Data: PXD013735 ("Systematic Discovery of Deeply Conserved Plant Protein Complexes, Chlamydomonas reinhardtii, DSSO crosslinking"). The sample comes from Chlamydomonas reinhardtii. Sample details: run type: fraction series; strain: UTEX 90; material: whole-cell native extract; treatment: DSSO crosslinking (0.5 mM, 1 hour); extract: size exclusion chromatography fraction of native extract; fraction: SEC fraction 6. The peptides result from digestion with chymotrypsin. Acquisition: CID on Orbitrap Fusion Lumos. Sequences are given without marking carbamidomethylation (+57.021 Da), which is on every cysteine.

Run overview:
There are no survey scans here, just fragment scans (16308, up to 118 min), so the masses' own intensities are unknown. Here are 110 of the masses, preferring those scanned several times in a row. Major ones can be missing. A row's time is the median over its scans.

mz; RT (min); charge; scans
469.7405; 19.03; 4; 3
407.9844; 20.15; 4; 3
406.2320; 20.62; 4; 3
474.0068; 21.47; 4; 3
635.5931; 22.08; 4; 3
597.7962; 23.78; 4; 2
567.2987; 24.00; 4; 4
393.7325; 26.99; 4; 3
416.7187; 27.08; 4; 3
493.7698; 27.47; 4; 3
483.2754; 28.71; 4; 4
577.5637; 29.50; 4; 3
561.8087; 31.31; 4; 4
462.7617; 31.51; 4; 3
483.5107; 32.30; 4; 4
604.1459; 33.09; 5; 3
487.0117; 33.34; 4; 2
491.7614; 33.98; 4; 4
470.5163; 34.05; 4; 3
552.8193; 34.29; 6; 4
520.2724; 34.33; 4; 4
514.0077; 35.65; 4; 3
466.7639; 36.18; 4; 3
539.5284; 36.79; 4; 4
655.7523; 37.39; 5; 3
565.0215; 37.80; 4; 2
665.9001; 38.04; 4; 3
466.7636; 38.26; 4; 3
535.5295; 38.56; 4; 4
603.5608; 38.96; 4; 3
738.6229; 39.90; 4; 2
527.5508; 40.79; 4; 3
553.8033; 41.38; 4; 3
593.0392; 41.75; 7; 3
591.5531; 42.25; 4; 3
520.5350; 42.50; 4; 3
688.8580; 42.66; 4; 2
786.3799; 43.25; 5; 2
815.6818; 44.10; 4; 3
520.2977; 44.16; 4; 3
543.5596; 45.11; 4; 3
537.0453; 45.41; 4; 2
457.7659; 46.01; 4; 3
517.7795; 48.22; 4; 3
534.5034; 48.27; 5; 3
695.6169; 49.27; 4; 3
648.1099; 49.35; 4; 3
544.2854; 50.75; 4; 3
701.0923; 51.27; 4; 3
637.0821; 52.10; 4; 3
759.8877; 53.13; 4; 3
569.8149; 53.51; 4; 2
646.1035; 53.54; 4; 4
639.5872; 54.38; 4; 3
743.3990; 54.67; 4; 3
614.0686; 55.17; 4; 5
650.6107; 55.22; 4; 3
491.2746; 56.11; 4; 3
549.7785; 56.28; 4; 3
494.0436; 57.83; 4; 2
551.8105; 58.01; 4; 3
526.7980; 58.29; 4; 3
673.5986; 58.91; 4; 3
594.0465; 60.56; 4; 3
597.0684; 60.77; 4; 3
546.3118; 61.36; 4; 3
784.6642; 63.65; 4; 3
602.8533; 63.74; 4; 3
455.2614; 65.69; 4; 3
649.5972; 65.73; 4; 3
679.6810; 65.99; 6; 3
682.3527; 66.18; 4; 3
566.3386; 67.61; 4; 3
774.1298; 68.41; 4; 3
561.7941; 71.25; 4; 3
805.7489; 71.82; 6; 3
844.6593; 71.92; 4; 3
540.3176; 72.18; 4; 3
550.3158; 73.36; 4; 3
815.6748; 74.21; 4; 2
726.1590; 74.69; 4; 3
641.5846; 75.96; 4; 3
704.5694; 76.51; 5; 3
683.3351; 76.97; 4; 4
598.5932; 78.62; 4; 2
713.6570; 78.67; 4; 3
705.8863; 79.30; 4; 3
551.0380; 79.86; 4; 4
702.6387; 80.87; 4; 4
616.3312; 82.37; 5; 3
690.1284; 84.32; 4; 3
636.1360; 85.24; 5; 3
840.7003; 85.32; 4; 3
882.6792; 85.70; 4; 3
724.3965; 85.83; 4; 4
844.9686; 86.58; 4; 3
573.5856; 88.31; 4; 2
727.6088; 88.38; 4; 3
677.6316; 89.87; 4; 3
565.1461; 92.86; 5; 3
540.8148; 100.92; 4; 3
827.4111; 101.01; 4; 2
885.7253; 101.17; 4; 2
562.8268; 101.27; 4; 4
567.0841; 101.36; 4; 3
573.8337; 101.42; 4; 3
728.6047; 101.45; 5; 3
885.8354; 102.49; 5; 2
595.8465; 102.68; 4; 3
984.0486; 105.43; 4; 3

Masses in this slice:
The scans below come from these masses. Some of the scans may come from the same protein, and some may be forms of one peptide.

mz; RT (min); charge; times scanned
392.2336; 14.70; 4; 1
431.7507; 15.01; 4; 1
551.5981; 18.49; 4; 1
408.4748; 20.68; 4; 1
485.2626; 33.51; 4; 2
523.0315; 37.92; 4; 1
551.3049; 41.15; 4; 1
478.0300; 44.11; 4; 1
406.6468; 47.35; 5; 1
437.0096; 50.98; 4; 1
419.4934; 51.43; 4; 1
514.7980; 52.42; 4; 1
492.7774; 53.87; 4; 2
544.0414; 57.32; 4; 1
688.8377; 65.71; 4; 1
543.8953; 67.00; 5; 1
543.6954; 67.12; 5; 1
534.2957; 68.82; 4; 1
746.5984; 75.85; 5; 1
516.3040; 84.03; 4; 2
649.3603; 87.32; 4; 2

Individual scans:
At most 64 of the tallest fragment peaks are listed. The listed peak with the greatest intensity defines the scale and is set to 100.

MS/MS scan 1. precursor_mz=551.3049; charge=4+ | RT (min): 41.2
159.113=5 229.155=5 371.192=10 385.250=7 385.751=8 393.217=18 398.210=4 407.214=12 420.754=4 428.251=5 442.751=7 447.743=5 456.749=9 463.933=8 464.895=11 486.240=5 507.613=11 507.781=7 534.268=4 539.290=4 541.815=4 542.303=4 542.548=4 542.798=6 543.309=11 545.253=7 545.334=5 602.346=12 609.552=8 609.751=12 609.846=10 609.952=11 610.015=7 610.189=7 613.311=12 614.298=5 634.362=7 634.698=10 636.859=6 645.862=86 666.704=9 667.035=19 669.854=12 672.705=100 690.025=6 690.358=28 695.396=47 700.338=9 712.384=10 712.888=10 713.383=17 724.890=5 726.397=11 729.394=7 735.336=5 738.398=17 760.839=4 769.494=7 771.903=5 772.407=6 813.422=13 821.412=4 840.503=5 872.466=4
Explained peaks:
- y10²⁺, 602.346
- y11²⁺, 645.862
- y12²⁺, 695.396
- y12³⁺, 463.933
- y16³⁺, 634.362
- y17³⁺, 672.705
- b6, 700.338
- b7, 813.422
- b7²⁺, 407.214
- b8²⁺, 456.749
- b14²⁺, 771.903
- b18³⁺, 666.704
- y6-H2O²⁺, 385.751
- y11-H2O²⁺, 636.859
- b7-H2O²⁺, 398.210
- b8-H2O²⁺, 447.743
- a2, 159.113
- internal QIVS, 428.251
- y16³⁺ iso1, 634.698
- b18³⁺ iso1, 667.035
- b14²⁺ iso1, 772.407
First choice: SVDNRQIVSGSRDKTIKLW
Chance of being right: 90%
Protein: Small ribosomal subunit protein RACK1 (GBLP, P25387)

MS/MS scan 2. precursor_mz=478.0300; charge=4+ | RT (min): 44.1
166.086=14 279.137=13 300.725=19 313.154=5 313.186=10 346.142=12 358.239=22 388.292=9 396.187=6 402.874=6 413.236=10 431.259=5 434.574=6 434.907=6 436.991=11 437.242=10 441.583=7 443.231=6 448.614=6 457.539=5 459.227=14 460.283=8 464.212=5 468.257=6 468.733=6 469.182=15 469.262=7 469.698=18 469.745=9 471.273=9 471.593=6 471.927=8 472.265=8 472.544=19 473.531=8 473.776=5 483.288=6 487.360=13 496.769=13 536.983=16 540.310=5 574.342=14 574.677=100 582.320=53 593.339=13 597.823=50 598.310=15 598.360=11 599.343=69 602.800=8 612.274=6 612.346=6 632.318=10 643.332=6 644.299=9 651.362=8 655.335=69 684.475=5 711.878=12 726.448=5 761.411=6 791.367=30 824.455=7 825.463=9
Explained peaks:
- y3, 388.292
- y4, 487.360
- y5²⁺, 300.725
- y6²⁺, 358.239
- y11²⁺, 651.362
- y11³⁺, 434.574
- b8²⁺, 483.288
- b9²⁺, 540.310
- b10²⁺, 597.823
- b11²⁺, 655.335
- b12²⁺, 711.878
- b13²⁺, 761.411
- b14²⁺, 825.463
- b15³⁺, 593.339
- p-H2O⁴⁺, 473.531
- p-NH3⁴⁺, 473.776
- y11³⁺ iso1, 434.907
First choice: VRVPRPPYNDDLVKKL
Chance of being right: 99%
Protein: Proton pump-interactor 1 (CHLRE_03g194350v5, A0A2K3DYI3)

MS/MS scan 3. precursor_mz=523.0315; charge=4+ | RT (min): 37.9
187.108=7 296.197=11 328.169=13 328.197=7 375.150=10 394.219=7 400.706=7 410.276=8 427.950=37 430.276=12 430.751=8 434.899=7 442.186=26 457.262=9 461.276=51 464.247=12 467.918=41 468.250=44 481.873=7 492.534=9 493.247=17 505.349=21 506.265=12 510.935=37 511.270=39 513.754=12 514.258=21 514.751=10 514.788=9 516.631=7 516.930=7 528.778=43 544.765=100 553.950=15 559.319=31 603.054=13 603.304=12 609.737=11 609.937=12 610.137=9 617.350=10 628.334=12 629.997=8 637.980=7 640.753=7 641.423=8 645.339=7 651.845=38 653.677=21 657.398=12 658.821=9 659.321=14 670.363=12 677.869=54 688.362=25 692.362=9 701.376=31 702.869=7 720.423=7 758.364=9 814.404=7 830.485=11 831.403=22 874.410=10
Explained peaks:
- y4, 430.276
- y5, 559.319
- y6, 688.362
- y7²⁺, 394.219
- b12²⁺, 651.845
- b12³⁺, 434.899
- b13²⁺, 701.376
- b13³⁺, 467.918
- b14³⁺, 510.935
- b15³⁺, 553.950
- b4-H2O, 410.276
- b13³⁺ iso1, 468.250
- b14³⁺ iso1, 511.270
First choice: SLKVRDM[Oxidation]VTAGQVEEARAL
Chance of being right: 90%
Protein: Proton pump-interactor 1 (CHLRE_03g194350v5, A0A2K3DYI3)

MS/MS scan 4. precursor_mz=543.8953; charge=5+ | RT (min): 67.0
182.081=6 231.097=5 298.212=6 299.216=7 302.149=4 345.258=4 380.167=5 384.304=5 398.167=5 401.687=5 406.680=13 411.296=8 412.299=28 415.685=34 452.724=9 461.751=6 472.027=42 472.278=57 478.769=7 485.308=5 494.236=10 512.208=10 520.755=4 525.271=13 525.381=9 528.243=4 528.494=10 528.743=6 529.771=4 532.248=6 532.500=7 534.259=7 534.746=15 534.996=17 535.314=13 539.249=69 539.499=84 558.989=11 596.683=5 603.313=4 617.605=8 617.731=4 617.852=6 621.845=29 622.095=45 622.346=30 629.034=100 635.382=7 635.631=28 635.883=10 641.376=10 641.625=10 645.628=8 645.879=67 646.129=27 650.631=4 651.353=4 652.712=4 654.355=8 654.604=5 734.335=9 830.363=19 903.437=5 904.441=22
Explained peaks:
- y14³⁺, 558.989
- y15³⁺, 596.683
- y16³⁺, 629.034
- y17³⁺, 652.712
- b2, 231.097
- b6²⁺, 380.167
- b7, 830.363
- b7²⁺, 415.685
- b9²⁺, 520.755
- b7-H2O²⁺, 406.680
First choice: TEDRQEAPLITDRFNALEQVKKL at M+1
Chance of being right: 45%
Next best: other - 55%
Protein: Cytochrome b559 subunit alpha (psbE, P48268), if the peptide is right

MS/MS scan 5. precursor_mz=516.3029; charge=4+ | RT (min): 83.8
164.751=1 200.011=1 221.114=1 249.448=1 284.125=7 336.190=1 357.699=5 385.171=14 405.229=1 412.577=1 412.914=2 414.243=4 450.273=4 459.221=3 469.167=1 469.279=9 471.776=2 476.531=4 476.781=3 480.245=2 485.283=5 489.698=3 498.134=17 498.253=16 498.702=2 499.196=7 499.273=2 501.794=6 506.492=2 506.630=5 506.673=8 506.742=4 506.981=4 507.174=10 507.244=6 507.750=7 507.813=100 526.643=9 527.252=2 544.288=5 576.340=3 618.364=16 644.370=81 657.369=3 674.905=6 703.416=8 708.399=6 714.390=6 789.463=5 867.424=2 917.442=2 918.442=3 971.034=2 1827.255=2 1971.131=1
Explained peaks:
- y3, 336.190
- y5, 544.288
- y6, 657.369
- y7, 714.390
- y7²⁺, 357.699
- y15²⁺, 789.463
- y15³⁺, 526.643
- b4, 414.243
- b5, 485.283
- b12²⁺, 618.364
- b12³⁺, 412.577
- b13²⁺, 674.905
- b13³⁺, 450.273
- b14²⁺, 703.416
- b14³⁺, 469.279
- b15³⁺, 506.981
- b17³⁺, 576.340
- b19³⁺, 644.370
- b12³⁺ iso1, 412.914
First choice: RTGVAPVLRGVEIGLAHGFL
Chance of being right: 90%
Protein: Photosystem I reaction center subunit XI, chloroplastic (CHLRE_12g486300v5, A8IL32)

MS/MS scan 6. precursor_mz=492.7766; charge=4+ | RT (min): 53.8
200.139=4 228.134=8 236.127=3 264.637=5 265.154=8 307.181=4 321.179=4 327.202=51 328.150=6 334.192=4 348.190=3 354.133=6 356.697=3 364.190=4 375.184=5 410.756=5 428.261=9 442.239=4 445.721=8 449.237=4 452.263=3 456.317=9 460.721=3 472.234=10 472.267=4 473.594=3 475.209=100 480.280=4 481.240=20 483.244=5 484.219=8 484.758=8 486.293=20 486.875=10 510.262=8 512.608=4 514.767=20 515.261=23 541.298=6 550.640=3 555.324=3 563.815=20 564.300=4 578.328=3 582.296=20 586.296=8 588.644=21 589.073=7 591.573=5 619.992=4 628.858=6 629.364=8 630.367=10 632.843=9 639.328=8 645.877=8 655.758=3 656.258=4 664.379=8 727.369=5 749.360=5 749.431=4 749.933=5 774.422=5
Explained peaks:
- y6, 774.422
- y11²⁺, 628.858
- y12²⁺, 664.379
- y14²⁺, 749.431
- b3, 334.192
- b4²⁺, 236.127
- b5²⁺, 264.637
- b6²⁺, 321.179
- b7²⁺, 356.697
- b9²⁺, 449.237
- b10²⁺, 484.758
- b11²⁺, 541.298
- b14³⁺, 473.594
- b5-H2O, 510.262
- b13-NH3²⁺, 632.843
- y11²⁺ iso1, 629.364
- y14²⁺ iso1, 749.933
First choice: HVPHGLANAALISHVIRY
Chance of being right: 90%
Protein: alcohol dehydrogenase (adhE, Q1RS84)

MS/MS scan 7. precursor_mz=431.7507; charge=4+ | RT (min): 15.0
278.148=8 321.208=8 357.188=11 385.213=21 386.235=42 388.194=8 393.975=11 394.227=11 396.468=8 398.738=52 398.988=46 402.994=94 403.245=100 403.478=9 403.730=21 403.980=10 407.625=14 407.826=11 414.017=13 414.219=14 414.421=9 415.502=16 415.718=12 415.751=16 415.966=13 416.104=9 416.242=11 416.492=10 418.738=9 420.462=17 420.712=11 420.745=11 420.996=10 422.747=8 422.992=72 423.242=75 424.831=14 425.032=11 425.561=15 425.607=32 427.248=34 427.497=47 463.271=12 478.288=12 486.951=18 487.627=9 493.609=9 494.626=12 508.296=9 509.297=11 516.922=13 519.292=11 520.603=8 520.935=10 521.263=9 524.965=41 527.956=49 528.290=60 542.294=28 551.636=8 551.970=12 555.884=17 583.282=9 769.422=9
Explained peaks:
- y7, 769.422
- y7²⁺, 385.213
- y10²⁺, 542.294
- y14⁴⁺, 402.994
- b5²⁺, 321.208
- b8²⁺, 478.288
- p-H2O⁴⁺, 427.248
- p-NH3⁴⁺, 427.497
- y14⁴⁺ iso1, 403.245
First choice: DKRLKGEKPGERTPL
Chance of being right: 60%
Next best: other - 40%
Protein: Ribosome biogenesis regulatory protein (CHLRE_01g020950v5, A0A2K3E650), if the peptide is right

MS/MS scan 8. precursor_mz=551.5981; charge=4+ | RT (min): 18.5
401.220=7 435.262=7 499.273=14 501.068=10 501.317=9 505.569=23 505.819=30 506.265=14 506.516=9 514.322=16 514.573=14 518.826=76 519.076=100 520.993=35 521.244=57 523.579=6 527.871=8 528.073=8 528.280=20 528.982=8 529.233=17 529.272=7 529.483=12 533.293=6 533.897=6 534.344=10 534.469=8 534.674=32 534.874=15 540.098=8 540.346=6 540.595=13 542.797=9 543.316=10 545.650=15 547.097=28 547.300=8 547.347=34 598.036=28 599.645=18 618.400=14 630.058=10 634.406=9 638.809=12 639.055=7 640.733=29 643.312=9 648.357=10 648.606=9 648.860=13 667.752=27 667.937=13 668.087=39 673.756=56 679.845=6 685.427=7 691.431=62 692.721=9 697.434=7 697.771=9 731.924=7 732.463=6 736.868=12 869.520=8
Explained peaks:
- y7, 732.463
- y8, 869.520
- y8²⁺, 435.262
- y17³⁺, 598.036
- y18³⁺, 640.733
- y19³⁺, 673.756
- y19⁴⁺, 505.569
- b12²⁺, 618.400
- b13²⁺, 667.937
- b19³⁺, 667.752
- b20³⁺, 691.431
- p-H2O⁴⁺, 547.097
- p-NH3⁴⁺, 547.347
- y19⁴⁺ iso1, 505.819
- b19³⁺ iso1, 668.087
First choice: AIVKGKARLGQIVHKKTATAL
Chance of being right: 90%
Protein: 60S ribosomal protein L7a (CHLRE_12g529651v5, A0A2K3D4Q4)

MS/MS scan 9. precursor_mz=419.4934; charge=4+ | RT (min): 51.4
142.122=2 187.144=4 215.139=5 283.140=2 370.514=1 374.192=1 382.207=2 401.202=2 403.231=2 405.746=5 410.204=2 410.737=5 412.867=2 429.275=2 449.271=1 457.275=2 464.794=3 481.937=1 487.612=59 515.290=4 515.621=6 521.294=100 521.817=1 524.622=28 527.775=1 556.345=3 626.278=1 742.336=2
Explained peaks:
- y7²⁺, 429.275
- y8²⁺, 464.794
- y9²⁺, 521.817
- y11³⁺, 449.271
- y12³⁺, 487.612
- y13³⁺, 521.294
- b2, 215.139
- b6²⁺, 374.192
- b13³⁺, 515.290
- a2, 187.144
- b13³⁺ iso1, 515.621
First choice: ITDRFNALEQVKKL
Chance of being right: 99%
Protein: Cytochrome b559 subunit alpha (psbE, P48268)

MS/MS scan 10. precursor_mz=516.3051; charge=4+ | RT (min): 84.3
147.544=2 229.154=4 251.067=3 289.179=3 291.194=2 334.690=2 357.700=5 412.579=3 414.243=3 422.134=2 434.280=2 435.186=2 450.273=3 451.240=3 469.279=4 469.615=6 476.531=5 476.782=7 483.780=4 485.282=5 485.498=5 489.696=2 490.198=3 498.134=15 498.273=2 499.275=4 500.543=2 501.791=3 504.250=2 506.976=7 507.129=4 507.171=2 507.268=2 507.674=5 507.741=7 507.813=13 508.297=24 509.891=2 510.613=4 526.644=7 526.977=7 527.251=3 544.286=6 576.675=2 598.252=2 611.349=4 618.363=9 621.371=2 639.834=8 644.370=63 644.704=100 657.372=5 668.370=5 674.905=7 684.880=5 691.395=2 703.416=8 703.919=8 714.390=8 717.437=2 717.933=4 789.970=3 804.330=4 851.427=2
The same precursor as scan 5 and at about the same time. Shared peaks include scan 5's b14³⁺, b15³⁺, b19³⁺, y5, y6, y7, y7²⁺ and y15³⁺.
Explained peaks:
- y5, 544.286
- y6, 657.372
- y7, 714.390
- y7²⁺, 357.700
- y13²⁺, 691.395
- y15³⁺, 526.644
- b4, 414.243
- b5, 485.282
- b12²⁺, 618.363
- b12³⁺, 412.579
- b13²⁺, 674.905
- b13³⁺, 450.273
- b14²⁺, 703.416
- b14³⁺, 469.279
- b15³⁺, 506.976
- b19³⁺, 644.370
- b14³⁺ iso1, 469.615
- y15³⁺ iso1, 526.977
- b19³⁺ iso1, 644.704
- b14²⁺ iso1, 703.919
First choice: RTGVAPVLRGVEIGLAHGFL
Chance of being right: 90%
Protein: Photosystem I reaction center subunit XI, chloroplastic (CHLRE_12g486300v5, A8IL32)

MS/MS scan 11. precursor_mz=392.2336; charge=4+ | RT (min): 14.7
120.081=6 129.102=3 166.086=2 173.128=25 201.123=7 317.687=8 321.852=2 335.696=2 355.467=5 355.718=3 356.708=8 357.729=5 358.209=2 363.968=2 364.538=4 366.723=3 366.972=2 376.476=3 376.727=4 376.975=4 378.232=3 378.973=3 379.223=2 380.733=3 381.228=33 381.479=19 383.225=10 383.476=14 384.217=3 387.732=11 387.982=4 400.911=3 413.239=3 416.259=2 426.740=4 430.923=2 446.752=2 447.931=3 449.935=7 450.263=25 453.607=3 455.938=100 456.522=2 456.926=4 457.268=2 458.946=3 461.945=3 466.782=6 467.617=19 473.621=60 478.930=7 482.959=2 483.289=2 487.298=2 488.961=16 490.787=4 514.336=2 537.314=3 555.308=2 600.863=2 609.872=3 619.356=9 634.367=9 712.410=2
Explained peaks:
- y1, 166.086
- y4, 537.314
- y5, 634.367
- y5²⁺, 317.687
- y7²⁺, 426.740
- y8²⁺, 490.787
- y9²⁺, 555.308
- y10²⁺, 619.356
- y10³⁺, 413.239
- y11³⁺, 455.938
- y12³⁺, 488.961
- y12⁴⁺, 366.972
- b2, 201.123
- b6²⁺, 357.729
- b8²⁺, 466.782
- b12³⁺, 467.617
- a2, 173.128
- p-H2O⁴⁺, 387.732
- p-NH3⁴⁺, 387.982
- internal KKEK, 514.336
- imm. F, 120.081
First choice: TVKKEKAFPSRKF
Chance of being right: 99%
Protein: Uncharacterized protein (CHLRE_14g617900v5, A8HNX3)

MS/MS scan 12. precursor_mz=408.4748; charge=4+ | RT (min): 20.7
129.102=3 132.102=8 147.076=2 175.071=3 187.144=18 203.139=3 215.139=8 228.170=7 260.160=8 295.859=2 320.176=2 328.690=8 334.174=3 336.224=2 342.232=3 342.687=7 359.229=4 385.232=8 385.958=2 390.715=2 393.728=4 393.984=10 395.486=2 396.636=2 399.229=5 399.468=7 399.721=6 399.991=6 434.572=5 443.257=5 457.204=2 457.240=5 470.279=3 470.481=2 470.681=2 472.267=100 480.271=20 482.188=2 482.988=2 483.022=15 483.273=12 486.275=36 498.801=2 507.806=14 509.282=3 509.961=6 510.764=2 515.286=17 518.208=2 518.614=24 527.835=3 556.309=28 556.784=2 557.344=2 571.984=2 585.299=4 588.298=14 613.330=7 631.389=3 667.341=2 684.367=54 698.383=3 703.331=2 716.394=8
Explained peaks:
- y1, 132.102
- y2, 203.139
- y9³⁺, 295.859
- y10²⁺, 507.806
- y11²⁺, 557.344
- y13³⁺, 443.257
- y14³⁺, 486.275
- y15³⁺, 515.286
- b2, 175.071
- b5, 518.208
- y10-H2O²⁺, 498.801
- b11-H2O²⁺, 556.784
- a2, 147.076
First choice: SSEDVVEGKKAARAAL
Chance of being right: 99%
Protein: starch synthase (CHLRE_06g282000v5, A0A2K3DPQ2)

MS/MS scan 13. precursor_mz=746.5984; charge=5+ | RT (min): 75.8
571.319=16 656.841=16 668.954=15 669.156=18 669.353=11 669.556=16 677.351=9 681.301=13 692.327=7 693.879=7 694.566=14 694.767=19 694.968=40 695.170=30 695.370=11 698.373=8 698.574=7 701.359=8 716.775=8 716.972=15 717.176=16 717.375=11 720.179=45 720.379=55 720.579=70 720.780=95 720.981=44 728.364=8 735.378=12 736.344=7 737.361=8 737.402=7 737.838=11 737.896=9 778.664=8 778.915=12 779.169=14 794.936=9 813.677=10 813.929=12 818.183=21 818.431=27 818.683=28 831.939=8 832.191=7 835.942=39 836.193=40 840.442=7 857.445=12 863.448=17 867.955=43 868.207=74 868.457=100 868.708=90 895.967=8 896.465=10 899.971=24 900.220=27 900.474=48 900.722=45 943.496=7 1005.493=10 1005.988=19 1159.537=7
Explained peaks: no assignments
First choice: not identified

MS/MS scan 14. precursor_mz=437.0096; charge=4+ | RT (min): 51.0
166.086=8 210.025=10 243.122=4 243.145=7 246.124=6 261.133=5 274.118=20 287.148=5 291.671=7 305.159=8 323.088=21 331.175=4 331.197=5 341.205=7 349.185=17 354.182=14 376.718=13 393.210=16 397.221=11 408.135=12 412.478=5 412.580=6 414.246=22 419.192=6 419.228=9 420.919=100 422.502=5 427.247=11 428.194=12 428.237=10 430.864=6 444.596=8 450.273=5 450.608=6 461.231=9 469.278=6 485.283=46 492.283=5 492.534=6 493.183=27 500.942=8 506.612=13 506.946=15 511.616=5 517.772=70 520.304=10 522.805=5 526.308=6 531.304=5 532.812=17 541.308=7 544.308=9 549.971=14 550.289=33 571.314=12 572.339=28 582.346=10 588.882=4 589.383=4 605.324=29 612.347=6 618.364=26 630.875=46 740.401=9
Against scan 5, this peptide measures about 317.17 Da lighter. Recurring here: that scan's b4, b5, b12²⁺, b12³⁺, b13³⁺ and b14³⁺. Shifted by that mass, divided by the ion's charge: that scan's y7 to 397.221 (y4 here), y15²⁺ to 630.875 (y12²⁺ here), y15³⁺ to 420.919 (y12³⁺ here).
Explained peaks:
- y4, 397.221
- y10²⁺, 532.812
- y12²⁺, 630.875
- y12³⁺, 420.919
- y13³⁺, 444.596
- b4, 414.246
- b5, 485.283
- b5²⁺, 243.145
- b6²⁺, 291.671
- b7²⁺, 341.205
- b12²⁺, 618.364
- b12³⁺, 412.580
- b13³⁺, 450.273
- b14³⁺, 469.278
- p³⁺, 582.346
- b13³⁺ iso1, 450.608
First choice: RTGVAPVLRGVEIGLAH
Chance of being right: 90%
Protein: Photosystem I reaction center subunit XI, chloroplastic (CHLRE_12g486300v5, A8IL32)

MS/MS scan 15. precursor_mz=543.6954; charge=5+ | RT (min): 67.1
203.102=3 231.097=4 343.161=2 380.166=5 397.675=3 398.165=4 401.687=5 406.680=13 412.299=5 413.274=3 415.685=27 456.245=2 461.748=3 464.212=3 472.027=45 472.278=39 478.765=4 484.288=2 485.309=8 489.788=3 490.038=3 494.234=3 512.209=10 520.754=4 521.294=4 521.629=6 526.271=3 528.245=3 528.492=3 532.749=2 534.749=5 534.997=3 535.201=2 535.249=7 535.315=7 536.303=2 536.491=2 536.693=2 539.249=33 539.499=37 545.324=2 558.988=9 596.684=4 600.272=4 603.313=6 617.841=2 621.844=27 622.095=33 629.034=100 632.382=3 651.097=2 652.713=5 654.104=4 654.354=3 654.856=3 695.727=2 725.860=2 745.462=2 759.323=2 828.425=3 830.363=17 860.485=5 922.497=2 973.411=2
Explained peaks:
- y13³⁺, 521.294
- y14³⁺, 558.988
- y15³⁺, 596.684
- y16³⁺, 629.034
- y17³⁺, 652.713
- y18³⁺, 695.727
- b2, 231.097
- b6, 759.323
- b6²⁺, 380.166
- b7, 830.363
- b7²⁺, 415.685
- b8²⁺, 464.212
- b9²⁺, 520.754
- b7-H2O²⁺, 406.680
- a2, 203.102
- y13³⁺ iso1, 521.629
First choice: TEDRQEAPLITDRFNALEQVKKL
Chance of being right: 90%
Protein: Cytochrome b559 subunit alpha (psbE, P48268)

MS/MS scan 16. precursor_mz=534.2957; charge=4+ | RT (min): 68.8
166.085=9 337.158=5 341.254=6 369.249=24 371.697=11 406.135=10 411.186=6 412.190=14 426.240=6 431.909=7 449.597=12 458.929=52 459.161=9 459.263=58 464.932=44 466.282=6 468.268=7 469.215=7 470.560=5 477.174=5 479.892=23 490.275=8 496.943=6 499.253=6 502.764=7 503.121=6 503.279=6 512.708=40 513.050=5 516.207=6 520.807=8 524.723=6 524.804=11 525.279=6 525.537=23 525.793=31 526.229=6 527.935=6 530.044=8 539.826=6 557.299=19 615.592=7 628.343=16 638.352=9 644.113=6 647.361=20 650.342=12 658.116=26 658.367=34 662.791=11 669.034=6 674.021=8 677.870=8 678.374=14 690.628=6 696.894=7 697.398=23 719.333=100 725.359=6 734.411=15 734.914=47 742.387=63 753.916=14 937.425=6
Explained peaks:
- y5, 628.343
- y6, 742.387
- y6²⁺, 371.697
- b5, 525.279
- b8²⁺, 426.240
- b12²⁺, 647.361
- b12³⁺, 431.909
- b13²⁺, 696.894
- b13³⁺, 464.932
- b14²⁺, 753.916
- b15³⁺, 557.299
- y6-NH3, 725.359
- b12-H2O²⁺, 638.352
- p-NH3⁴⁺, 530.044
First choice: RDVGPKTPLLDTVNYPVHL
Chance of being right: 90%
Protein: 1-deoxy-D-xylulose-5-phosphate synthase (dxs, O81954)

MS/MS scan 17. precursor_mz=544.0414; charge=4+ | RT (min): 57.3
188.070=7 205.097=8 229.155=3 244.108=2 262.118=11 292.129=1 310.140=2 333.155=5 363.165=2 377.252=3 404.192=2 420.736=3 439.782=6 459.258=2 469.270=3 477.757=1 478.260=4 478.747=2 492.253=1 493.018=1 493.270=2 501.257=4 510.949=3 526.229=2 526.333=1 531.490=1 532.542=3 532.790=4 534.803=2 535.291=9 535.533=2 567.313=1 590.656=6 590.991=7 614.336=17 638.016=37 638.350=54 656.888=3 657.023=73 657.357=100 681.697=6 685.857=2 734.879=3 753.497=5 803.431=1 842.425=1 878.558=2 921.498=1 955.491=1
Explained peaks:
- y1, 205.097
- y2, 262.118
- y3, 333.155
- y4, 404.192
- b13³⁺, 510.949
- b16³⁺, 590.656
- b17³⁺, 614.336
- b18³⁺, 638.016
- b19³⁺, 657.023
- y2-H2O, 244.108
- b16³⁺ iso1, 590.991
- b18³⁺ iso1, 638.350
- b19³⁺ iso1, 657.357
First choice: KAEQAKLKPFYPEPAAAAGW
Chance of being right: 90%
Protein: Uncharacterized protein (CHLRE_02g079800v5, A0A2K3E0I6)

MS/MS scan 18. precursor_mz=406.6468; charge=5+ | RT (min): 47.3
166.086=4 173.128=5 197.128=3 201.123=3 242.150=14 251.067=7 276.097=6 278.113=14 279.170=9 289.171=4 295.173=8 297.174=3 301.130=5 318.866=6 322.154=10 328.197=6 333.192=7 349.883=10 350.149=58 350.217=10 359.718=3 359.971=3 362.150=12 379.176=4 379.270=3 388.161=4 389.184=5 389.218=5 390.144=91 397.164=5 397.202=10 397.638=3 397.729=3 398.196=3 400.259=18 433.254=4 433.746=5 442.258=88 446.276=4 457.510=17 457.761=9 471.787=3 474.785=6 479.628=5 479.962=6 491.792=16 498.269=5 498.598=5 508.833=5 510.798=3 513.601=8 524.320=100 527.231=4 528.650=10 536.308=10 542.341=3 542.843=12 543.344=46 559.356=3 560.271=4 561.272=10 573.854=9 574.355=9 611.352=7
Explained peaks:
- y2, 333.192
- y3, 446.276
- y4²⁺, 297.174
- y7²⁺, 474.785
- y8²⁺, 524.320
- y8³⁺, 349.883
- y9²⁺, 573.854
- b8²⁺, 442.258
- b8³⁺, 295.173
- b9²⁺, 491.792
- b9³⁺, 328.197
- b13³⁺, 479.628
- b14³⁺, 528.650
- b8-H2O²⁺, 433.254
- b8-NH3²⁺, 433.746
- internal QFI, 389.218
- y8³⁺ iso1, 350.217
- b13³⁺ iso1, 479.962
- y9²⁺ iso1, 574.355
First choice: IKQVRNSGVVKVQFIKW
Chance of being right: 90%
Protein: Uncharacterized protein (CHLRE_02g077850v5, A0A2K3E0A7)

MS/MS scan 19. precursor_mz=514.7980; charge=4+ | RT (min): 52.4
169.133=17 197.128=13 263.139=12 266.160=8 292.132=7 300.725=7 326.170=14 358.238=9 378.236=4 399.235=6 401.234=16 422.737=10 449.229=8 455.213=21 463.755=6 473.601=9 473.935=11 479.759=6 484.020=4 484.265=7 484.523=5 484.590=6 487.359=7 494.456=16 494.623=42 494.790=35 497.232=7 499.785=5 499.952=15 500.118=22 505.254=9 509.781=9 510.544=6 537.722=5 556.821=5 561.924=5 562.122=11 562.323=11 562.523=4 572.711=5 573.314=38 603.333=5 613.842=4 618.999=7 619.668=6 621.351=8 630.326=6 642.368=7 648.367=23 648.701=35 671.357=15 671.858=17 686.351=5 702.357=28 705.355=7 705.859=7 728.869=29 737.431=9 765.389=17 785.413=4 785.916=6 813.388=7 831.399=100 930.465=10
Against scan 2, this peptide measures about 147.07 Da heavier. Shared peaks include scan 2's y4, y5²⁺ and y6²⁺. Moved by the same mass, divided by the ion's charge: scan 2's b8²⁺ to 556.821 (b9²⁺ here), b9²⁺ to 613.842 (b10²⁺ here), b10²⁺ to 671.357 (b11²⁺ here), b11²⁺ to 728.869 (b12²⁺ here), b12²⁺ to 785.413 (b13²⁺ here).
Explained peaks:
- y4, 487.359
- y5²⁺, 300.725
- y6²⁺, 358.238
- b6²⁺, 378.236
- b9²⁺, 556.821
- b10²⁺, 613.842
- b11²⁺, 671.357
- b12²⁺, 728.869
- b13²⁺, 785.413
- b16³⁺, 642.368
- p-NH3⁴⁺, 510.544
- b11²⁺ iso1, 671.858
- b13²⁺ iso1, 785.916
First choice: FVRVPRPPYNDDLVKKL
Chance of being right: 90%
Protein: Proton pump-interactor 1 (CHLRE_03g194350v5, A0A2K3DYI3)

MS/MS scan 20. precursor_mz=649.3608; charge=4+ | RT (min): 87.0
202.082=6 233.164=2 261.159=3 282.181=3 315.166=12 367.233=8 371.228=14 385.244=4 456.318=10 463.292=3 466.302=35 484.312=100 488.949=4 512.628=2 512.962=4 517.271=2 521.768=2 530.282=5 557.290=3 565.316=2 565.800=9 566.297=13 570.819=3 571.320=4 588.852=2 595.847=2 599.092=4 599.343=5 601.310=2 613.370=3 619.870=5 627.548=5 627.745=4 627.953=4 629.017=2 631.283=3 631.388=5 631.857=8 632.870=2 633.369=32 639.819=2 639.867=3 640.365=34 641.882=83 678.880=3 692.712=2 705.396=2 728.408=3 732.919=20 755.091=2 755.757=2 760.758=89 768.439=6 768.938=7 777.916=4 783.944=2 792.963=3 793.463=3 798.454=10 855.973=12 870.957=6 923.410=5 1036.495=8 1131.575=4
Explained peaks:
- y6, 601.310
- y14²⁺, 732.919
- y14³⁺, 488.949
- y15²⁺, 768.439
- y15³⁺, 512.628
- y21³⁺, 728.408
- y22³⁺, 760.758
- y22⁴⁺, 570.819
- y23⁴⁺, 599.092
- b2, 202.082
- b3, 315.166
- b10²⁺, 530.282
- b11²⁺, 565.800
- b15²⁺, 798.454
- b10-NH3²⁺, 521.768
- b11-NH3²⁺, 557.290
- internal LPA, 282.181
- internal VAPV, 367.233
- y15³⁺ iso1, 512.962
- y23⁴⁺ iso1, 599.343
- y15²⁺ iso1, 768.938
First choice: SNLPAYRTGVAPVLRGVEIGLAHGF
Chance of being right: 90%
Protein: Photosystem I reaction center subunit XI, chloroplastic (CHLRE_12g486300v5, A8IL32)

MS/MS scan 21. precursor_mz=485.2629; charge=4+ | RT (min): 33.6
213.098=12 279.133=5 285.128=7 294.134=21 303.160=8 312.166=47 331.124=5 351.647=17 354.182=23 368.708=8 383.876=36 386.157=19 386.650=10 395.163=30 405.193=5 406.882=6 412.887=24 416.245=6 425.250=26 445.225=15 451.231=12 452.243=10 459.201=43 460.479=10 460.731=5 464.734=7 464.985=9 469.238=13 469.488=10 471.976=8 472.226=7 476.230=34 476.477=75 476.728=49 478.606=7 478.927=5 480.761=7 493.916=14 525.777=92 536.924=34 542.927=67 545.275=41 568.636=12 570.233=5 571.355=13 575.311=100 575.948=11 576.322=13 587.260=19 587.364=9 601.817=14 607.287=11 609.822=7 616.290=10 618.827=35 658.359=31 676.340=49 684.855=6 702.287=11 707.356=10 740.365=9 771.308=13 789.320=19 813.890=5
Explained peaks:
- y9²⁺, 545.275
- y10²⁺, 601.817
- y11²⁺, 658.359
- b6²⁺, 312.166
- b7²⁺, 368.708
- b8²⁺, 425.250
- b6-H2O²⁺, 303.160
- b8-H2O²⁺, 416.245
- p-H2O⁴⁺, 480.761
First choice: GRPPSQLLPNERRAAEF
Chance of being right: 60%
Next best: other - 40%
Protein: Uncharacterized protein (CHLRE_12g527550v5, A8J5D4), if the peptide is right

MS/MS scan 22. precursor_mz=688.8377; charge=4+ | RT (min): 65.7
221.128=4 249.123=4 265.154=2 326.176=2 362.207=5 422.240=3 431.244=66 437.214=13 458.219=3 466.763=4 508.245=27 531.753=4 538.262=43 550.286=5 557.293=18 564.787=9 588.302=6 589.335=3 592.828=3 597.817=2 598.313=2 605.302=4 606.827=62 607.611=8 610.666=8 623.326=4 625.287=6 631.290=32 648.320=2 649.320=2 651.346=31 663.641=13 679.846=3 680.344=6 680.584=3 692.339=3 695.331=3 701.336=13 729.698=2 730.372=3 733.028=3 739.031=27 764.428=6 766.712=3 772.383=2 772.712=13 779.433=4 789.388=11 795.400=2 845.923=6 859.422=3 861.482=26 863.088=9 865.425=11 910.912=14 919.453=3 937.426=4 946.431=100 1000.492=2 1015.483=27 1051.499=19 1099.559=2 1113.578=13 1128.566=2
Explained peaks:
- y3, 437.214
- y4, 538.262
- y5, 651.346
- y5²⁺, 326.176
- y6, 764.428
- y7, 861.482
- y7²⁺, 431.244
- y8²⁺, 466.763
- y13²⁺, 795.400
- y14²⁺, 845.923
- y15²⁺, 919.453
- y21³⁺, 865.425
- y21⁴⁺, 649.320
- b6, 623.326
- b8²⁺, 458.219
- b9²⁺, 531.753
- b15²⁺, 910.912
- b15³⁺, 607.611
- b16²⁺, 946.431
- b16³⁺, 631.290
- b17³⁺, 663.641
- b18²⁺, 1051.499
- b18³⁺, 701.336
- b19³⁺, 739.031
- b20³⁺, 772.712
- b22³⁺, 863.088
- y7-H2O²⁺, 422.240
- b16-H2O²⁺, 937.426
- internal FT-CO, 221.128
- internal FT, 249.123
First choice: GTPRPNEYFTEDRQEAPLITDRF
Chance of being right: 99%
Protein: Cytochrome b559 subunit alpha (psbE, P48268)

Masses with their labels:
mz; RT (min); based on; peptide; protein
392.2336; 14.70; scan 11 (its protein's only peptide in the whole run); TVKKEKAFPSRKF; Uncharacterized protein (A8HNX3) (rests on one peptide)
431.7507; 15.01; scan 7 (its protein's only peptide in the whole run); DKRLKGEKPGERTPL (uncertain); Ribosome biogenesis regulatory protein (A0A2K3E650), if the peptide is right (rests on one peptide)
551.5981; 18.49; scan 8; AIVKGKARLGQIVHKKTATAL; 60S ribosomal protein L7a (A0A2K3D4Q4)
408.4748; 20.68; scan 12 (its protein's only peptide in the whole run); SSEDVVEGKKAARAAL; starch synthase (A0A2K3DPQ2) (rests on one peptide)
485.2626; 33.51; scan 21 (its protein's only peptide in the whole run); GRPPSQLLPNERRAAEF (uncertain); Uncharacterized protein (A8J5D4), if the peptide is right (rests on one peptide)
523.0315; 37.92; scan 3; SLKVRDM[Oxidation]VTAGQVEEARAL; Proton pump-interactor 1 (A0A2K3DYI3)
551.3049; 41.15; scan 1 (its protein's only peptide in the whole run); SVDNRQIVSGSRDKTIKLW; GBLP (rests on one peptide)
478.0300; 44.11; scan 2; VRVPRPPYNDDLVKKL; Proton pump-interactor 1 (A0A2K3DYI3)
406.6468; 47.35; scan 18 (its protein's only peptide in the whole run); IKQVRNSGVVKVQFIKW; Uncharacterized protein (A0A2K3E0A7) (rests on one peptide)
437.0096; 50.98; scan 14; RTGVAPVLRGVEIGLAH; Photosystem I reaction center subunit XI, chloroplastic (A8IL32)
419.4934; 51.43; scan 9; ITDRFNALEQVKKL; psbE
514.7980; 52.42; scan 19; FVRVPRPPYNDDLVKKL; Proton pump-interactor 1 (A0A2K3DYI3)
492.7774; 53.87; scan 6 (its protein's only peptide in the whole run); HVPHGLANAALISHVIRY; adhE (rests on one peptide)
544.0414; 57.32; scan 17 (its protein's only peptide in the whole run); KAEQAKLKPFYPEPAAAAGW; Uncharacterized protein (A0A2K3E0I6) (rests on one peptide)
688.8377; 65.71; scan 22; GTPRPNEYFTEDRQEAPLITDRF; psbE
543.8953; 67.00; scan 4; TEDRQEAPLITDRFNALEQVKKL at M+1 (only a guess); psbE, if the peptide is right
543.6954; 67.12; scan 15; TEDRQEAPLITDRFNALEQVKKL; psbE
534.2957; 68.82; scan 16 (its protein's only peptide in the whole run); RDVGPKTPLLDTVNYPVHL; dxs (rests on one peptide)
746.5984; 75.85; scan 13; unlabelled; -
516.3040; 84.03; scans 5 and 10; RTGVAPVLRGVEIGLAHGFL; Photosystem I reaction center subunit XI, chloroplastic (A8IL32)
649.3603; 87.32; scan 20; SNLPAYRTGVAPVLRGVEIGLAHGF; Photosystem I reaction center subunit XI, chloroplastic (A8IL32)

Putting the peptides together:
- Scans 2, 3 and 19: 3 peptides of Proton pump-interactor 1 (CHLRE_03g194350v5, A0A2K3DYI3). These scans cover residues 67-83 and 307-325 of its 652 residues.
- Scans 5, 10, 14 and 20: 3 peptides of Photosystem I reaction center subunit XI, chloroplastic (CHLRE_12g486300v5, A8IL32). These scans cover residues 70-95 of its 196 residues.
- Scans 9, 15 and 22: 3 peptides of Cytochrome b559 subunit alpha (psbE, P48268). These scans cover residues 48-79 of its 82 residues. Scan 4 may belong here too.